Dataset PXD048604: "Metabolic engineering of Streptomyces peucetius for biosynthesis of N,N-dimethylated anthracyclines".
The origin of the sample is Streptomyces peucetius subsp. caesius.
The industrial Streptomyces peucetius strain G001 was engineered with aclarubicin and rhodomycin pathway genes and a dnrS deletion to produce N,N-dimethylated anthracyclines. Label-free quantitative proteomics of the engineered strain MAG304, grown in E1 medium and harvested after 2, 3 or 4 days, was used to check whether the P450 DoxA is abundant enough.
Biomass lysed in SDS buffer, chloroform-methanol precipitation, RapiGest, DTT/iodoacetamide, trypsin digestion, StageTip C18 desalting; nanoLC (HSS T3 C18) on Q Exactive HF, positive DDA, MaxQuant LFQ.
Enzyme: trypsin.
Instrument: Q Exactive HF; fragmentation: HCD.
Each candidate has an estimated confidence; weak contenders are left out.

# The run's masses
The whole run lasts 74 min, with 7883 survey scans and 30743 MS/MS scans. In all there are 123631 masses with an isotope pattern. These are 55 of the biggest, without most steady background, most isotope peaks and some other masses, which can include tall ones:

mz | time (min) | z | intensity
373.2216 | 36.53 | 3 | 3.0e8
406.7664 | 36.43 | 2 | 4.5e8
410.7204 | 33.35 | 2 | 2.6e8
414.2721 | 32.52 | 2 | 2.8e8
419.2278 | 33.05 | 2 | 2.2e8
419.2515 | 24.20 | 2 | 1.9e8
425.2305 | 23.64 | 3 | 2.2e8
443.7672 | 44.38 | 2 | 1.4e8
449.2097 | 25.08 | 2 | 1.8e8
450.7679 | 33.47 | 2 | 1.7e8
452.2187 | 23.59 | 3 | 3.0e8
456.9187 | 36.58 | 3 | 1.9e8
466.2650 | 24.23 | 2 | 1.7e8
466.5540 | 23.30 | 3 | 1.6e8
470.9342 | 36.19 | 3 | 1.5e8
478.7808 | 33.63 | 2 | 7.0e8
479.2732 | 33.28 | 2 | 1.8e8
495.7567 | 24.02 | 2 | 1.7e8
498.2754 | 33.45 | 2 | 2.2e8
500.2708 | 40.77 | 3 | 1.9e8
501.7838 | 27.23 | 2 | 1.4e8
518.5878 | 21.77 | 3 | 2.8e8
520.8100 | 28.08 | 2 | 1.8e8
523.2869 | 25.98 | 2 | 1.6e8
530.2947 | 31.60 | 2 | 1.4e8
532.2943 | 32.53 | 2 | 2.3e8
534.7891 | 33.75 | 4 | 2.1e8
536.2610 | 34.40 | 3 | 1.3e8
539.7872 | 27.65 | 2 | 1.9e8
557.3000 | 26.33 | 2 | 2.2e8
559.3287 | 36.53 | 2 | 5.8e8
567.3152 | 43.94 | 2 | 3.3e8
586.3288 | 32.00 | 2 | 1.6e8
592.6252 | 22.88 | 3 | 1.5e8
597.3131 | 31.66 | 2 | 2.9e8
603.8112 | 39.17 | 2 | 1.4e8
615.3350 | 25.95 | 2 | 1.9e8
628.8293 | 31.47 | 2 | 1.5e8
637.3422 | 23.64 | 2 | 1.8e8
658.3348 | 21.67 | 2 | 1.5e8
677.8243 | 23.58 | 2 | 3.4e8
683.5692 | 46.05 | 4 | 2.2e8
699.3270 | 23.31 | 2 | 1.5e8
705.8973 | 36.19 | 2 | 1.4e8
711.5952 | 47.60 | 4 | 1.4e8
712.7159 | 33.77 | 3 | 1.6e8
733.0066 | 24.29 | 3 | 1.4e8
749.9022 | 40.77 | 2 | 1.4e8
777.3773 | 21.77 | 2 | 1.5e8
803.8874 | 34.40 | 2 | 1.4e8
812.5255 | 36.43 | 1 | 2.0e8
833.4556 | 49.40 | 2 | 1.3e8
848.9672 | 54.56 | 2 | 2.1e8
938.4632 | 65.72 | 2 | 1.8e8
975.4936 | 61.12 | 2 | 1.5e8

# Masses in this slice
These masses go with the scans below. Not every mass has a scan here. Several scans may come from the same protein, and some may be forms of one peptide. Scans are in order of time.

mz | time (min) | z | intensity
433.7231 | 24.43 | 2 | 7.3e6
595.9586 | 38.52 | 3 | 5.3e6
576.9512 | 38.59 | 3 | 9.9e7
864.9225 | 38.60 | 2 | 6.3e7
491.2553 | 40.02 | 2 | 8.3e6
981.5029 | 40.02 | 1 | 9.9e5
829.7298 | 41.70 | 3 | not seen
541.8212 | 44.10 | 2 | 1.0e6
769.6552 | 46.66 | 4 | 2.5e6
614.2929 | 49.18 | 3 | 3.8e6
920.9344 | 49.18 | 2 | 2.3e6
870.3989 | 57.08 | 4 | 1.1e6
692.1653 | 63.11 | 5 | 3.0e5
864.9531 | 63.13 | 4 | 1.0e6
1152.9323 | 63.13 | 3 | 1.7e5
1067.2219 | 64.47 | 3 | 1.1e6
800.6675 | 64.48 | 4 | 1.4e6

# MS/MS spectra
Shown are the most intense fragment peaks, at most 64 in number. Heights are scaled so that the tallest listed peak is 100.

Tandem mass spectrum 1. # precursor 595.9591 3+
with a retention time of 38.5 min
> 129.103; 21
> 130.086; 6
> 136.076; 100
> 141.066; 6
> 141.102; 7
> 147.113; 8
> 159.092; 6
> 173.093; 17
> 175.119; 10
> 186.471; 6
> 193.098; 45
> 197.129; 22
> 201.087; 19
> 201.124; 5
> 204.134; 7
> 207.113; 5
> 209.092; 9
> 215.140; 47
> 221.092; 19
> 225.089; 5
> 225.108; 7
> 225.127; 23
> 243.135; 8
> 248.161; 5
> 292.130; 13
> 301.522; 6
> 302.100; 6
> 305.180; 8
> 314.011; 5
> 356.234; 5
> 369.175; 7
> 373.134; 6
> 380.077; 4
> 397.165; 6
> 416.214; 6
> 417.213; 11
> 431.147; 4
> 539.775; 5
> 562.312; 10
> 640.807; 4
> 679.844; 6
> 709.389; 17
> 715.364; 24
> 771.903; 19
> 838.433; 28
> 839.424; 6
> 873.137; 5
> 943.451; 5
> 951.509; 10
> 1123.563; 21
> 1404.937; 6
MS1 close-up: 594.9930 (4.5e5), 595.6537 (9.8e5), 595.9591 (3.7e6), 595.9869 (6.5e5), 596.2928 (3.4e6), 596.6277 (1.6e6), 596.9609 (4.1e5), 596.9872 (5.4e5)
First choice: ELGYAEGDIEFKE[Carbamidomethyl]TK
Certainty: tentative, 55%
Could also be: ELGYAEGDIEFK[Carbamidomethyl]ETK (speculative, 20%)
Peak annotations (top candidate): 136.08 (immonium Y), 215.14 (a2), 193.10 (int(GY-CO)), 838.43 (y6), 225.13 (b2-H2O), 129.10 (y1-H2O), 1123.56 (y9), 221.09 (int(GY)), 201.09 (int(AE)), 709.39 (y5), 173.09 (int(AE-CO)), 292.13 (int(GYA)), 951.51 (y7), 243.14 (b2), 147.11 (y1), 130.09 (y1-NH3), 373.13 (int(AEGD)), 302.10 (int(EGD)), 416.21 (y3-H2O), 248.16 (y2)

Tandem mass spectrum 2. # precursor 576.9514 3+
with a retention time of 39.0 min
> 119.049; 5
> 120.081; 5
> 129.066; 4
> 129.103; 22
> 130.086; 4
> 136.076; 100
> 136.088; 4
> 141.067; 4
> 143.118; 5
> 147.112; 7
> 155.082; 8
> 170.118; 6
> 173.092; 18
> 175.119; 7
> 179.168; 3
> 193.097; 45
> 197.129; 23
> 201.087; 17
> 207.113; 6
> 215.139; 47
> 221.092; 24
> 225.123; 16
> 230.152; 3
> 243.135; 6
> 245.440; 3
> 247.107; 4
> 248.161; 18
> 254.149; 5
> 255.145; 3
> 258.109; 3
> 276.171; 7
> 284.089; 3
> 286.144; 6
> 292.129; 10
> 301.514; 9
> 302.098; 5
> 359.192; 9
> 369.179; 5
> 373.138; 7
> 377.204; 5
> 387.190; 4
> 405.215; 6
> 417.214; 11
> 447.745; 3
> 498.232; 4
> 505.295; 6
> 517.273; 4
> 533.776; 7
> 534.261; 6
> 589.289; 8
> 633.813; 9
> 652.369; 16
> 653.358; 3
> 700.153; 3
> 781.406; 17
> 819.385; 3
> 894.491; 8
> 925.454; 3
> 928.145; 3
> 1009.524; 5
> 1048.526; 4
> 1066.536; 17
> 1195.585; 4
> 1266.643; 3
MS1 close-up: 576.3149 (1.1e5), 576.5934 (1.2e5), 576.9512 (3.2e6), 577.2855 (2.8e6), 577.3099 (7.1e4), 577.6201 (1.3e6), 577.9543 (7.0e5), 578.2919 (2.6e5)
First choice: ELGYAEGDIEFKETK
Certainty: firm, 99%
Could also be: none found
Peak annotations: 136.08 (immonium Y), 215.14 (a2), 193.10 (int(GY-CO)), 221.09 (int(GY)), 129.10 (y1-H2O), 248.16 (y2), 173.09 (int(AE-CO)), 1066.54 (y9), 201.09 (int(AE)), 781.41 (y6), 225.12 (b2-H2O), 652.37 (y5), 292.13 (int(GYA)), 633.81 (y11++), 359.19 (y3-H2O), 894.49 (y7), 589.29 (y10-H2O++), 373.14 (int(AEGD)), 533.78 (y9++), 147.11 (y1), 276.17 (int(FK)), 505.30 (y4), 243.14 (b2), 534.26 (b5), 405.22 (int(EFK)), 120.08 (immonium F), 377.20 (y3), 1009.52 (y8), 302.10 (int(EGD)), 130.09 (y1-NH3), 1195.59 (y10), 1048.53 (y9-H2O), 1266.64 (y11), 230.15 (y2-H2O), 258.11 (int(AEG)), 447.75 (y7++), 284.09 (int(EGD-H2O))

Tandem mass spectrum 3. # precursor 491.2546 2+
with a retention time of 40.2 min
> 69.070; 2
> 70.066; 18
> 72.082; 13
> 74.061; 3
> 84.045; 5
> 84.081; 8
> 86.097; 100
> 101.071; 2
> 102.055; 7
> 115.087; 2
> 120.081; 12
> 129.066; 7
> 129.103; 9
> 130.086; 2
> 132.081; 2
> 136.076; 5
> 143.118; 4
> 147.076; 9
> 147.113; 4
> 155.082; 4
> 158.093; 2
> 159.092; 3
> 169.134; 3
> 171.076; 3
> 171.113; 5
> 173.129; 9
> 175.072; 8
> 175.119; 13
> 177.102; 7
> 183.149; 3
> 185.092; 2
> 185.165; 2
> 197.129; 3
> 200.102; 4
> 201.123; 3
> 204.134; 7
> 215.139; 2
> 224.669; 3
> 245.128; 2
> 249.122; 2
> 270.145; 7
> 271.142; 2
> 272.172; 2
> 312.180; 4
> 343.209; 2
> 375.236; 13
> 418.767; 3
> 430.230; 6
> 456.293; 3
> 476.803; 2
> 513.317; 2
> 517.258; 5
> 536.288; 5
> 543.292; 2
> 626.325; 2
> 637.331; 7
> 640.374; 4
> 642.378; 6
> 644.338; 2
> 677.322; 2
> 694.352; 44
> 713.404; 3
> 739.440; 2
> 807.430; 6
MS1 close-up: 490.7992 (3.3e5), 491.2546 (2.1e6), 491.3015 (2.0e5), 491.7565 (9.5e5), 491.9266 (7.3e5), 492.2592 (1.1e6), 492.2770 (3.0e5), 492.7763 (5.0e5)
First choice: SSIGFDSLR
Certainty: firm, 99%
Could also be: none found
Peak annotations: 86.10 (immonium L/I), 694.35 (y6), 175.12 (y1), 375.24 (y3), 120.08 (immonium F), 147.08 (a2), 173.13 (int(SI-CO)), 175.07 (b2), 637.33 (y5), 270.15 (b3-H2O), 807.43 (y7), 171.11 (int(IG)), 143.12 (int(IG-CO)), 201.12 (int(SI)), 158.09 (y1-NH3), 677.32 (y6-NH3)

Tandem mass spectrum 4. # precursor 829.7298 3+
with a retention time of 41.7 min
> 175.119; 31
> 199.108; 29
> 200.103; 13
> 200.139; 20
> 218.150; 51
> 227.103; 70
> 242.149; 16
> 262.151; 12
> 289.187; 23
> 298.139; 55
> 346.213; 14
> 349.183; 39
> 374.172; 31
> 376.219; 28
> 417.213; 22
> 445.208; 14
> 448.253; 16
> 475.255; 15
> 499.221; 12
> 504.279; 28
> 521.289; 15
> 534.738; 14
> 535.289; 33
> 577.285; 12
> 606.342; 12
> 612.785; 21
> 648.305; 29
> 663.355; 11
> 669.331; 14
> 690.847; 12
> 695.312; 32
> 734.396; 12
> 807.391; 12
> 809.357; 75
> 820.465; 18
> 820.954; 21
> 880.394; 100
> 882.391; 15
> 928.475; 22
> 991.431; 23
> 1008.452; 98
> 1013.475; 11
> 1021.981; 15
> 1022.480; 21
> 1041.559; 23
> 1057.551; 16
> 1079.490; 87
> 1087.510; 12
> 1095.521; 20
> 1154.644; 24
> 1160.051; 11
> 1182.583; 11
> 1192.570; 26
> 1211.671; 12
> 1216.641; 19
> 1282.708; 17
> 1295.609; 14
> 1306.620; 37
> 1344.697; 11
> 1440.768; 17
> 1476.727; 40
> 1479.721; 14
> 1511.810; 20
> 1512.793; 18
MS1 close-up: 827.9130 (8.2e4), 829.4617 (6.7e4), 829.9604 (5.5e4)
First choice: APEFTEAAGHGLNLAQANC[Carbamidomethyl]SVSSR
Certainty: firm, 99%
Could also be: none found
Peak annotations: 880.39 (y8), 1008.45 (y9), 1079.49 (y10), 809.36 (y7), 227.10 (int(PE)), 298.14 (b3), 1476.73 (y14), 349.18 (y3), 1306.62 (y12), 535.29 (y5), 695.31 (y6), 374.17 (int(PEF)), 175.12 (y1), 648.31 (b13++), 199.11 (int(PE-CO)), 1192.57 (y11), 991.43 (y9-NH3), 417.21 (a4), 1022.48 (y20++ isotope), 1095.52 (y21++), 448.25 (y4), 1021.98 (y20++), 534.74 (b11++), 1295.61 (b13), 445.21 (b4), 1479.72 (b15), 200.10 (int(AQ)), 807.39 (y15++), 262.15 (y2), 1013.48 (y20-NH3++), 1160.05 (y22++)

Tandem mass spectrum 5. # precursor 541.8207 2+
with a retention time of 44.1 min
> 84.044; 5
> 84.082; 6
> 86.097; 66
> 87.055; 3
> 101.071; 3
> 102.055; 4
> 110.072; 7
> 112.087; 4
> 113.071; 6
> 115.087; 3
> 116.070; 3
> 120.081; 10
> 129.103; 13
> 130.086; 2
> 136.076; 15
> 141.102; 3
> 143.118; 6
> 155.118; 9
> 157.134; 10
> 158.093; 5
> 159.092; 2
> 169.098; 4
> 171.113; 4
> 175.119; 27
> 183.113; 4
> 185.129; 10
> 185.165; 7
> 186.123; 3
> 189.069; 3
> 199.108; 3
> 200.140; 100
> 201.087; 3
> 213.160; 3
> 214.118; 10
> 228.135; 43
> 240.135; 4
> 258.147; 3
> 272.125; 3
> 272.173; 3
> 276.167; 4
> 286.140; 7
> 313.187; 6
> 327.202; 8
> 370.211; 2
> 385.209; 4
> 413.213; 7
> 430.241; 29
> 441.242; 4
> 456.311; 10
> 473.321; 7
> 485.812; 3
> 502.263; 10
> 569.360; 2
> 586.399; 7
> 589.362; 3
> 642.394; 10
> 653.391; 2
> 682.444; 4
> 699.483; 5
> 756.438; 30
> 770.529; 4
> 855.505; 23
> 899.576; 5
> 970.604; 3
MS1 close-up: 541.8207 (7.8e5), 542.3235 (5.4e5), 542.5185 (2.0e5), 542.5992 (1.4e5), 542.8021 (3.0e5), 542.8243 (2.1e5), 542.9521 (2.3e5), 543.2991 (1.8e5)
First choice: no confident match

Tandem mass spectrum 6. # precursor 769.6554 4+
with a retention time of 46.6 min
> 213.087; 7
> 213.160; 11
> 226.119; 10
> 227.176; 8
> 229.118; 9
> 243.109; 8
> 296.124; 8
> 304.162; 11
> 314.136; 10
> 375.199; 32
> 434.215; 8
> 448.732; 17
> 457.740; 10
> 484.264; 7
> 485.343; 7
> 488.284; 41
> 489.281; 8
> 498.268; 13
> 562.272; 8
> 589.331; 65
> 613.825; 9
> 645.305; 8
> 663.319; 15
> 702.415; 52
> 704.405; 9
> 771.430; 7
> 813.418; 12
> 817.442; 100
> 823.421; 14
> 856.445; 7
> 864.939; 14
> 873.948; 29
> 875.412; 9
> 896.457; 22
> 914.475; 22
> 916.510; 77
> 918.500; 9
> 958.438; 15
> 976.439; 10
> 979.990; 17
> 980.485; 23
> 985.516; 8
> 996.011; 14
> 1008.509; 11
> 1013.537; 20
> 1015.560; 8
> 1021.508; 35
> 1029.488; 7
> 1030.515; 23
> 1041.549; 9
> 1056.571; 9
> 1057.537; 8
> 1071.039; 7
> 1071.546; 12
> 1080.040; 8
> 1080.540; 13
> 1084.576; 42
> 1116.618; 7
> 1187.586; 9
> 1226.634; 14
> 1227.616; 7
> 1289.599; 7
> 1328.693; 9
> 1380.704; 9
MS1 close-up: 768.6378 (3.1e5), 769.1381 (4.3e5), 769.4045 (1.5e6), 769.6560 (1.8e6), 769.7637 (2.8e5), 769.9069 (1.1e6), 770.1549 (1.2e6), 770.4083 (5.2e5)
First choice: SALREQGATVAPGAAHGATPDTVVDLTLAER picked at isotope +1
Certainty: firm, 99%
Could also be: none found
Peak annotations: 817.44 (y7), 916.51 (y8), 589.33 (y5), 702.42 (y6), 1084.58 (b11), 488.28 (y4), 1021.51 (b22-H2O++), 375.20 (y3), 873.95 (b19++), 1030.52 (b22++), 980.49 (b21++ isotope), 914.48 (b9), 896.46 (b9-H2O), 1013.54 (b10), 979.99 (b21++), 448.73 (b9-H2O++), 823.42 (b18++), 996.01 (y20++), 864.94 (b19-H2O++), 1080.54 (b23++ isotope), 498.27 (b10-H2O++), 1071.55 (b23-NH3++), 813.42 (b8), 304.16 (y2), 226.12 (int(APG)), 314.14 (int(TPD)), 457.74 (b9++), 1328.69 (y12), 1380.70 (b15), 229.12 (int(DL)), 296.12 (int(TPD-H2O)), 434.22 (int(PGAAH)), 1080.04 (b23++), 1071.04 (b23-H2O++), 1116.62 (y10), 213.09 (int(PD))

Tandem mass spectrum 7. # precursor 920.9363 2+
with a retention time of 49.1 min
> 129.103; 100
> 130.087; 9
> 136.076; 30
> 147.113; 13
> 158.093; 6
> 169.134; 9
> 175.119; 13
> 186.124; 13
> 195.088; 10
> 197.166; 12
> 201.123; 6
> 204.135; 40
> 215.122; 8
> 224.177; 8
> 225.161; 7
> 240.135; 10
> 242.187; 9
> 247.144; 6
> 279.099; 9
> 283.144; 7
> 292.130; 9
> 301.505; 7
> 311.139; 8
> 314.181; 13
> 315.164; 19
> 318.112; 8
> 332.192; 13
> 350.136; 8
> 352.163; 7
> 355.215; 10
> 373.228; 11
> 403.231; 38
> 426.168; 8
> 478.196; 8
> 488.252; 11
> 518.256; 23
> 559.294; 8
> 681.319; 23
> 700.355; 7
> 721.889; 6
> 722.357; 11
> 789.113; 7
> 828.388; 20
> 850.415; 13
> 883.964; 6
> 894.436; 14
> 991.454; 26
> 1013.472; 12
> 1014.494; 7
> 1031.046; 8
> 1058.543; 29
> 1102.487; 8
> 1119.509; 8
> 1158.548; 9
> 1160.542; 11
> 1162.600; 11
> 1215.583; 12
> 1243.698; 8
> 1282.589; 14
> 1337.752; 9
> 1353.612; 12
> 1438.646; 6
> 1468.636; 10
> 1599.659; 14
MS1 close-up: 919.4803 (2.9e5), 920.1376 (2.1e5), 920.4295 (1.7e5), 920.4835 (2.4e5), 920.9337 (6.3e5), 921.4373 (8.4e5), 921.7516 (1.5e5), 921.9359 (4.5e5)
First choice: KLMDAYQYFYDAQGK
Certainty: firm, 99%
Could also be: none found
Peak annotations: 129.10 (y1-H2O), 204.14 (y2), 403.23 (y4), 136.08 (immonium Y), 991.45 (y8), 681.32 (y6), 518.26 (y5), 828.39 (y7), 315.16 (y3-NH3), 1599.66 (y13), 1282.59 (y10), 850.42 (b7), 314.18 (y3-H2O), 332.19 (y3), 186.12 (y2-H2O), 147.11 (y1), 1353.61 (y11), 1013.47 (b8), 373.23 (b3), 488.25 (b4), 722.36 (b6), 1160.54 (b9), 355.22 (b3-H2O), 1468.64 (y12), 130.09 (y1-NH3), 292.13 (int(YQ)), 242.19 (b2), 279.10 (int(YD)), 559.29 (b5), 318.11 (int(MDA)), 224.18 (b2-H2O), 350.14 (int(DAY)), 1102.49 (y9-NH3), 1119.51 (y9), 478.20 (int(DAYQ)), 311.14 (int(YF)), 426.17 (int(FYD)), 225.16 (b2-NH3), 283.14 (int(YF-CO)), 1438.65 (b11)

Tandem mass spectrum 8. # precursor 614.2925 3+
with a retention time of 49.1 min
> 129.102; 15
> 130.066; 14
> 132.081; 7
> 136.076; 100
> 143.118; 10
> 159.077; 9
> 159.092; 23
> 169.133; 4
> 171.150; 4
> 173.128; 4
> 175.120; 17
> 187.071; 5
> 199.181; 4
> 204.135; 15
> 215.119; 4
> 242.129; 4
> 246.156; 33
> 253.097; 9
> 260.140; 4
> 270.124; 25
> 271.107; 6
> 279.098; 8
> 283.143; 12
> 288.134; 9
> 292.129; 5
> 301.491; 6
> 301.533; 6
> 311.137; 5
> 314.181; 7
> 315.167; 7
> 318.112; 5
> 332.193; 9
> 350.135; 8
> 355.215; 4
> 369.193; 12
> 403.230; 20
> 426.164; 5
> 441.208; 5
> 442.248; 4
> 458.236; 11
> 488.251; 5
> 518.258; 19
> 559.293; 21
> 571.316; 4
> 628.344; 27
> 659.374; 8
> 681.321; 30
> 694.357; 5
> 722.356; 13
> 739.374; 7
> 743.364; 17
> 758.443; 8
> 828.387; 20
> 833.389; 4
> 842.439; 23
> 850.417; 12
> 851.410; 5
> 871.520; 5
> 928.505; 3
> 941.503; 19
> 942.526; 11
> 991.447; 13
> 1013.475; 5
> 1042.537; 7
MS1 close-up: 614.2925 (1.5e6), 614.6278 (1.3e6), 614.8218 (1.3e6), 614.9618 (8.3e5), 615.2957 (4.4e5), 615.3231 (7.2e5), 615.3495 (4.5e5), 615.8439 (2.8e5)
The same neutral mass as scan 7, at another charge and at about the same time. The peaks in common include scan 7's b8, y2, y3, y4, y5, y6, y7 and y8.
First choice: KLMDAYQYFYDAQGK
Certainty: firm, 99%
Could also be: none found
Peak annotations: 136.08 (immonium Y), 681.32 (y6), 559.29 (b5), 828.39 (y7), 403.23 (y4), 518.26 (y5), 129.10 (y1-H2O), 204.14 (y2), 991.45 (y8), 722.36 (b6), 850.42 (b7), 332.19 (y3), 350.14 (int(DAY)), 315.17 (y3-NH3), 314.18 (y3-H2O), 488.25 (b4), 318.11 (int(MDA)), 426.16 (int(FYD)), 1013.48 (b8), 694.36 (a6), 833.39 (b7-NH3), 355.22 (b3-H2O)

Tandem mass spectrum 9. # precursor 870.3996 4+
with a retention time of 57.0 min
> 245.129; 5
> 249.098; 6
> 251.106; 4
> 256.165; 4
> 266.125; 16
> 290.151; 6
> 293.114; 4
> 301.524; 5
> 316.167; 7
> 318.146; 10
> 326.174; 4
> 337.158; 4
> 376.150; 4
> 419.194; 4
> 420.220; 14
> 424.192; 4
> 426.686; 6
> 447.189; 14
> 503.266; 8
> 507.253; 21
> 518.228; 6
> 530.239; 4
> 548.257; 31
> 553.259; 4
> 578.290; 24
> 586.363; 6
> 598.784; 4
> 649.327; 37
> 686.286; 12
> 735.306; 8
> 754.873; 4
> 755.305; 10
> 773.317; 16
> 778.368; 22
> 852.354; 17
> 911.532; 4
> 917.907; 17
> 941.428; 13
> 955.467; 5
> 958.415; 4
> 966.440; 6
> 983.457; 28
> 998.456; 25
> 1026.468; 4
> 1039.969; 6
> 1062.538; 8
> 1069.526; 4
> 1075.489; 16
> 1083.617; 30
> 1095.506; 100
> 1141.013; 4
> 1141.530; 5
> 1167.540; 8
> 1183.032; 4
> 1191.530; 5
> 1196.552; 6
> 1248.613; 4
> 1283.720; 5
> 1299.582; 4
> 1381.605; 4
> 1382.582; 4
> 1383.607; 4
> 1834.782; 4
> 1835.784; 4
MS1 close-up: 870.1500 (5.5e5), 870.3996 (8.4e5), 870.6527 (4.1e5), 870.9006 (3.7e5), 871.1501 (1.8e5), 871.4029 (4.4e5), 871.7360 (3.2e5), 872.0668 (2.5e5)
First choice: HQASFDSPLPGWTSHADPFAMTPGYEAASGSTR picked at isotope +2
Certainty: firm, 99%
Could also be: none found
Peak annotations: 1095.51 (y11), 649.33 (y7), 548.26 (y11++), 983.46 (b9), 998.46 (y10), 578.29 (y6), 778.37 (y8), 507.25 (y5), 917.91 (b17++), 852.35 (b8-H2O), 1075.49 (b20++), 266.13 (b2), 773.32 (b7), 420.22 (y4), 447.19 (int(FDSP)), 941.43 (y9), 686.29 (b6), 318.15 (int(PGY)), 755.31 (b7-H2O), 316.17 (y7-H2O++), 518.23 (int(PGYEA)), 966.44 (b18++), 249.10 (b2-NH3), 1196.55 (y12), 1039.97 (b19++), 426.69 (b8-H2O++), 955.47 (a9), 1191.53 (b22++), 245.13 (y5-H2O++), 1141.01 (b21++), 419.19 (int(TPGY)), 424.19 (b4), 1183.03 (b22-NH3++), 293.11 (int(YE)), 1381.61 (y14-NH3), 337.16 (b3), 598.78 (y12++), 553.26 (b5-H2O)

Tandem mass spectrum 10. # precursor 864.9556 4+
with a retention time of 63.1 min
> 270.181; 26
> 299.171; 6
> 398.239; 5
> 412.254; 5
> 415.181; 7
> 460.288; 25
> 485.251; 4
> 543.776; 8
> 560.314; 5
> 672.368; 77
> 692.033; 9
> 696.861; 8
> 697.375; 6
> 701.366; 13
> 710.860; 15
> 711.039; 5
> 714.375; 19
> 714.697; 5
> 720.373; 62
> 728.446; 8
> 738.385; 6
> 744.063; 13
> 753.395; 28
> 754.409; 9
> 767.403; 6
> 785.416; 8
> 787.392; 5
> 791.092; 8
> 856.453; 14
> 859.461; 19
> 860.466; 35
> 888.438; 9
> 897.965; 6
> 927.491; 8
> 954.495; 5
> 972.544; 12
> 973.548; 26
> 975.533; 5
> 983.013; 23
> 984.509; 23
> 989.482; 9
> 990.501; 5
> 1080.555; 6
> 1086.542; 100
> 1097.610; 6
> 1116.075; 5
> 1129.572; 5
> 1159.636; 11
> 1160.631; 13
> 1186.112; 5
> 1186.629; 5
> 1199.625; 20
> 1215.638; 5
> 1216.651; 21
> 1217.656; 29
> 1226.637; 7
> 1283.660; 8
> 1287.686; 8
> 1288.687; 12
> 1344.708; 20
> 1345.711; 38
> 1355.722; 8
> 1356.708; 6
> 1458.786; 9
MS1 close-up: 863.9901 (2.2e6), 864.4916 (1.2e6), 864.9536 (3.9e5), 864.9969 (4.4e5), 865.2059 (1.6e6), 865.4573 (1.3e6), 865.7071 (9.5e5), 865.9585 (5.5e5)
First choice: TREVLDAAAGLEGHIFNLGHGVLPTTDPDALTR
Certainty: firm, 99%
Could also be: none found
From: Uroporphyrinogen decarboxylase (hemE, A0ABY6IG21)
Peak annotations: 1086.54 (y10), 672.37 (y6), 720.37 (b21+++), 753.40 (b22+++), 460.29 (y4), 984.51 (b10), 983.01 (b19++), 1199.63 (y11), 714.38 (b6), 710.86 (b14++), 856.45 (b8), 701.37 (b20+++), 989.48 (y9), 888.44 (y8), 785.42 (b7), 1355.72 (y13), 543.78 (y10++), 1283.66 (b13), 791.09 (b23+++), 927.49 (b9), 1226.64 (b12), 415.18 (int(PTTD)), 767.40 (b15++), 897.97 (b17++), 1097.61 (b11), 738.39 (y14-NH3++), 1080.56 (b11-NH3), 954.50 (b18++), 1129.57 (b22++), 787.39 (y7), 1116.08 (y21++), 1186.11 (b23++)
Looks chimeric with: VAVIGAGWIGLETAAAAR/2 at m/z 863.49, with 270.18 (b3), 560.31 (y6), 859.46 (y9), 972.54 (y10)

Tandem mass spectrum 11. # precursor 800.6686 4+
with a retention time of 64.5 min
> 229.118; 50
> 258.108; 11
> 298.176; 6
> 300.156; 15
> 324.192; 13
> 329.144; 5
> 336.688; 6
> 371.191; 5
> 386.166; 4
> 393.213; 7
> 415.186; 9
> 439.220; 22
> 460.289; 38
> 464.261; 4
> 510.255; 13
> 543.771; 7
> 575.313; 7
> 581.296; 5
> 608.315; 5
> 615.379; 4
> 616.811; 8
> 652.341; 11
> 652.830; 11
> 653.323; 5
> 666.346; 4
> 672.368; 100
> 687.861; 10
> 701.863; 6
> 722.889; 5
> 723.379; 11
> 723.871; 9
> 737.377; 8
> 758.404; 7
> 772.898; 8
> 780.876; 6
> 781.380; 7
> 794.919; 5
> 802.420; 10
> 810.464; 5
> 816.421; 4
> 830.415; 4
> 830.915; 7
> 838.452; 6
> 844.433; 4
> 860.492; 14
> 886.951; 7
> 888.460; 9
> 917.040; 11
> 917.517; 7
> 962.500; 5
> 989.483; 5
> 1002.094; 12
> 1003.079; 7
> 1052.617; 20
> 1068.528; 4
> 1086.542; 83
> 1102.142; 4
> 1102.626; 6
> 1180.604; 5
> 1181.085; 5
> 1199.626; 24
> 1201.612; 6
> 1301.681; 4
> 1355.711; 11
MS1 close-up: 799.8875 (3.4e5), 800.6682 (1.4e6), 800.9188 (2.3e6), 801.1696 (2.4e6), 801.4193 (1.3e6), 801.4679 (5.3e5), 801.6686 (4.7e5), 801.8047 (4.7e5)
Against scan 10, this peptide measures about 257.15 Da lighter. Recurring here: that scan's y4, y6, y9, y10, y10++, y11 and y13.
First choice: EVLDAAAGLEGHIFNLGHGVLPTTDPDALTR
Certainty: good, 90%
Could also be: none found
From: Uroporphyrinogen decarboxylase (hemE, A0ABY6IG21)
Peak annotations: 672.37 (y6), 1086.54 (y10), 229.12 (b2), 460.29 (y4), 1199.63 (y11), 439.22 (b4-H2O), 300.16 (int(LDA)), 324.19 (b3-H2O), 510.26 (b5-H2O), 1355.71 (y13), 258.11 (int(DAA)), 415.19 (int(PTTD)), 575.31 (y5), 543.77 (y10++), 336.69 (y6++), 989.48 (y9), 581.30 (b6-H2O), 329.14 (int(DAAA)), 371.19 (int(LDAA)), 1180.60 (y22++), 962.50 (y18++), 1068.53 (y10-H2O)

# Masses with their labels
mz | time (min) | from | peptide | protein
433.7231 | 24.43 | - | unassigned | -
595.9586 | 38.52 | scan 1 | ELGYAEGDIEFKE[Carbamidomethyl]TK (uncertain) | -
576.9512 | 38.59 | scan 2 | ELGYAEGDIEFKETK | -
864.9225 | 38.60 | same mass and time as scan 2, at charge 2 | ELGYAEGDIEFKETK | -
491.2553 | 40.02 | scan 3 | SSIGFDSLR | -
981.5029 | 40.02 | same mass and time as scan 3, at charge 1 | SSIGFDSLR | -
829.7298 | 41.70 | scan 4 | APEFTEAAGHGLNLAQANC[Carbamidomethyl]SVSSR | -
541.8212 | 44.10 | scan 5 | unassigned | -
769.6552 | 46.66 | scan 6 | SALREQGATVAPGAAHGATPDTVVDLTLAER picked at isotope +1 | -
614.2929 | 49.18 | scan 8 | KLMDAYQYFYDAQGK | -
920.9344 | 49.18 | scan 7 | KLMDAYQYFYDAQGK | -
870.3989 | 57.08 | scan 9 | HQASFDSPLPGWTSHADPFAMTPGYEAASGSTR picked at isotope +2 | -
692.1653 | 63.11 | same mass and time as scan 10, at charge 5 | TREVLDAAAGLEGHIFNLGHGVLPTTDPDALTR | hemE
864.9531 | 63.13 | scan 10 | TREVLDAAAGLEGHIFNLGHGVLPTTDPDALTR | hemE
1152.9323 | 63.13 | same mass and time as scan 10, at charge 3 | TREVLDAAAGLEGHIFNLGHGVLPTTDPDALTR | hemE
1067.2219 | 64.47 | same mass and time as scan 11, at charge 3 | EVLDAAAGLEGHIFNLGHGVLPTTDPDALTR | hemE
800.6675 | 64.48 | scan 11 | EVLDAAAGLEGHIFNLGHGVLPTTDPDALTR | hemE

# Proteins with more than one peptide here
- Scans 10 and 11: 2 peptides of Uroporphyrinogen decarboxylase (hemE, A0ABY6IG21). These scans cover residues 311-343 of its 354 residues.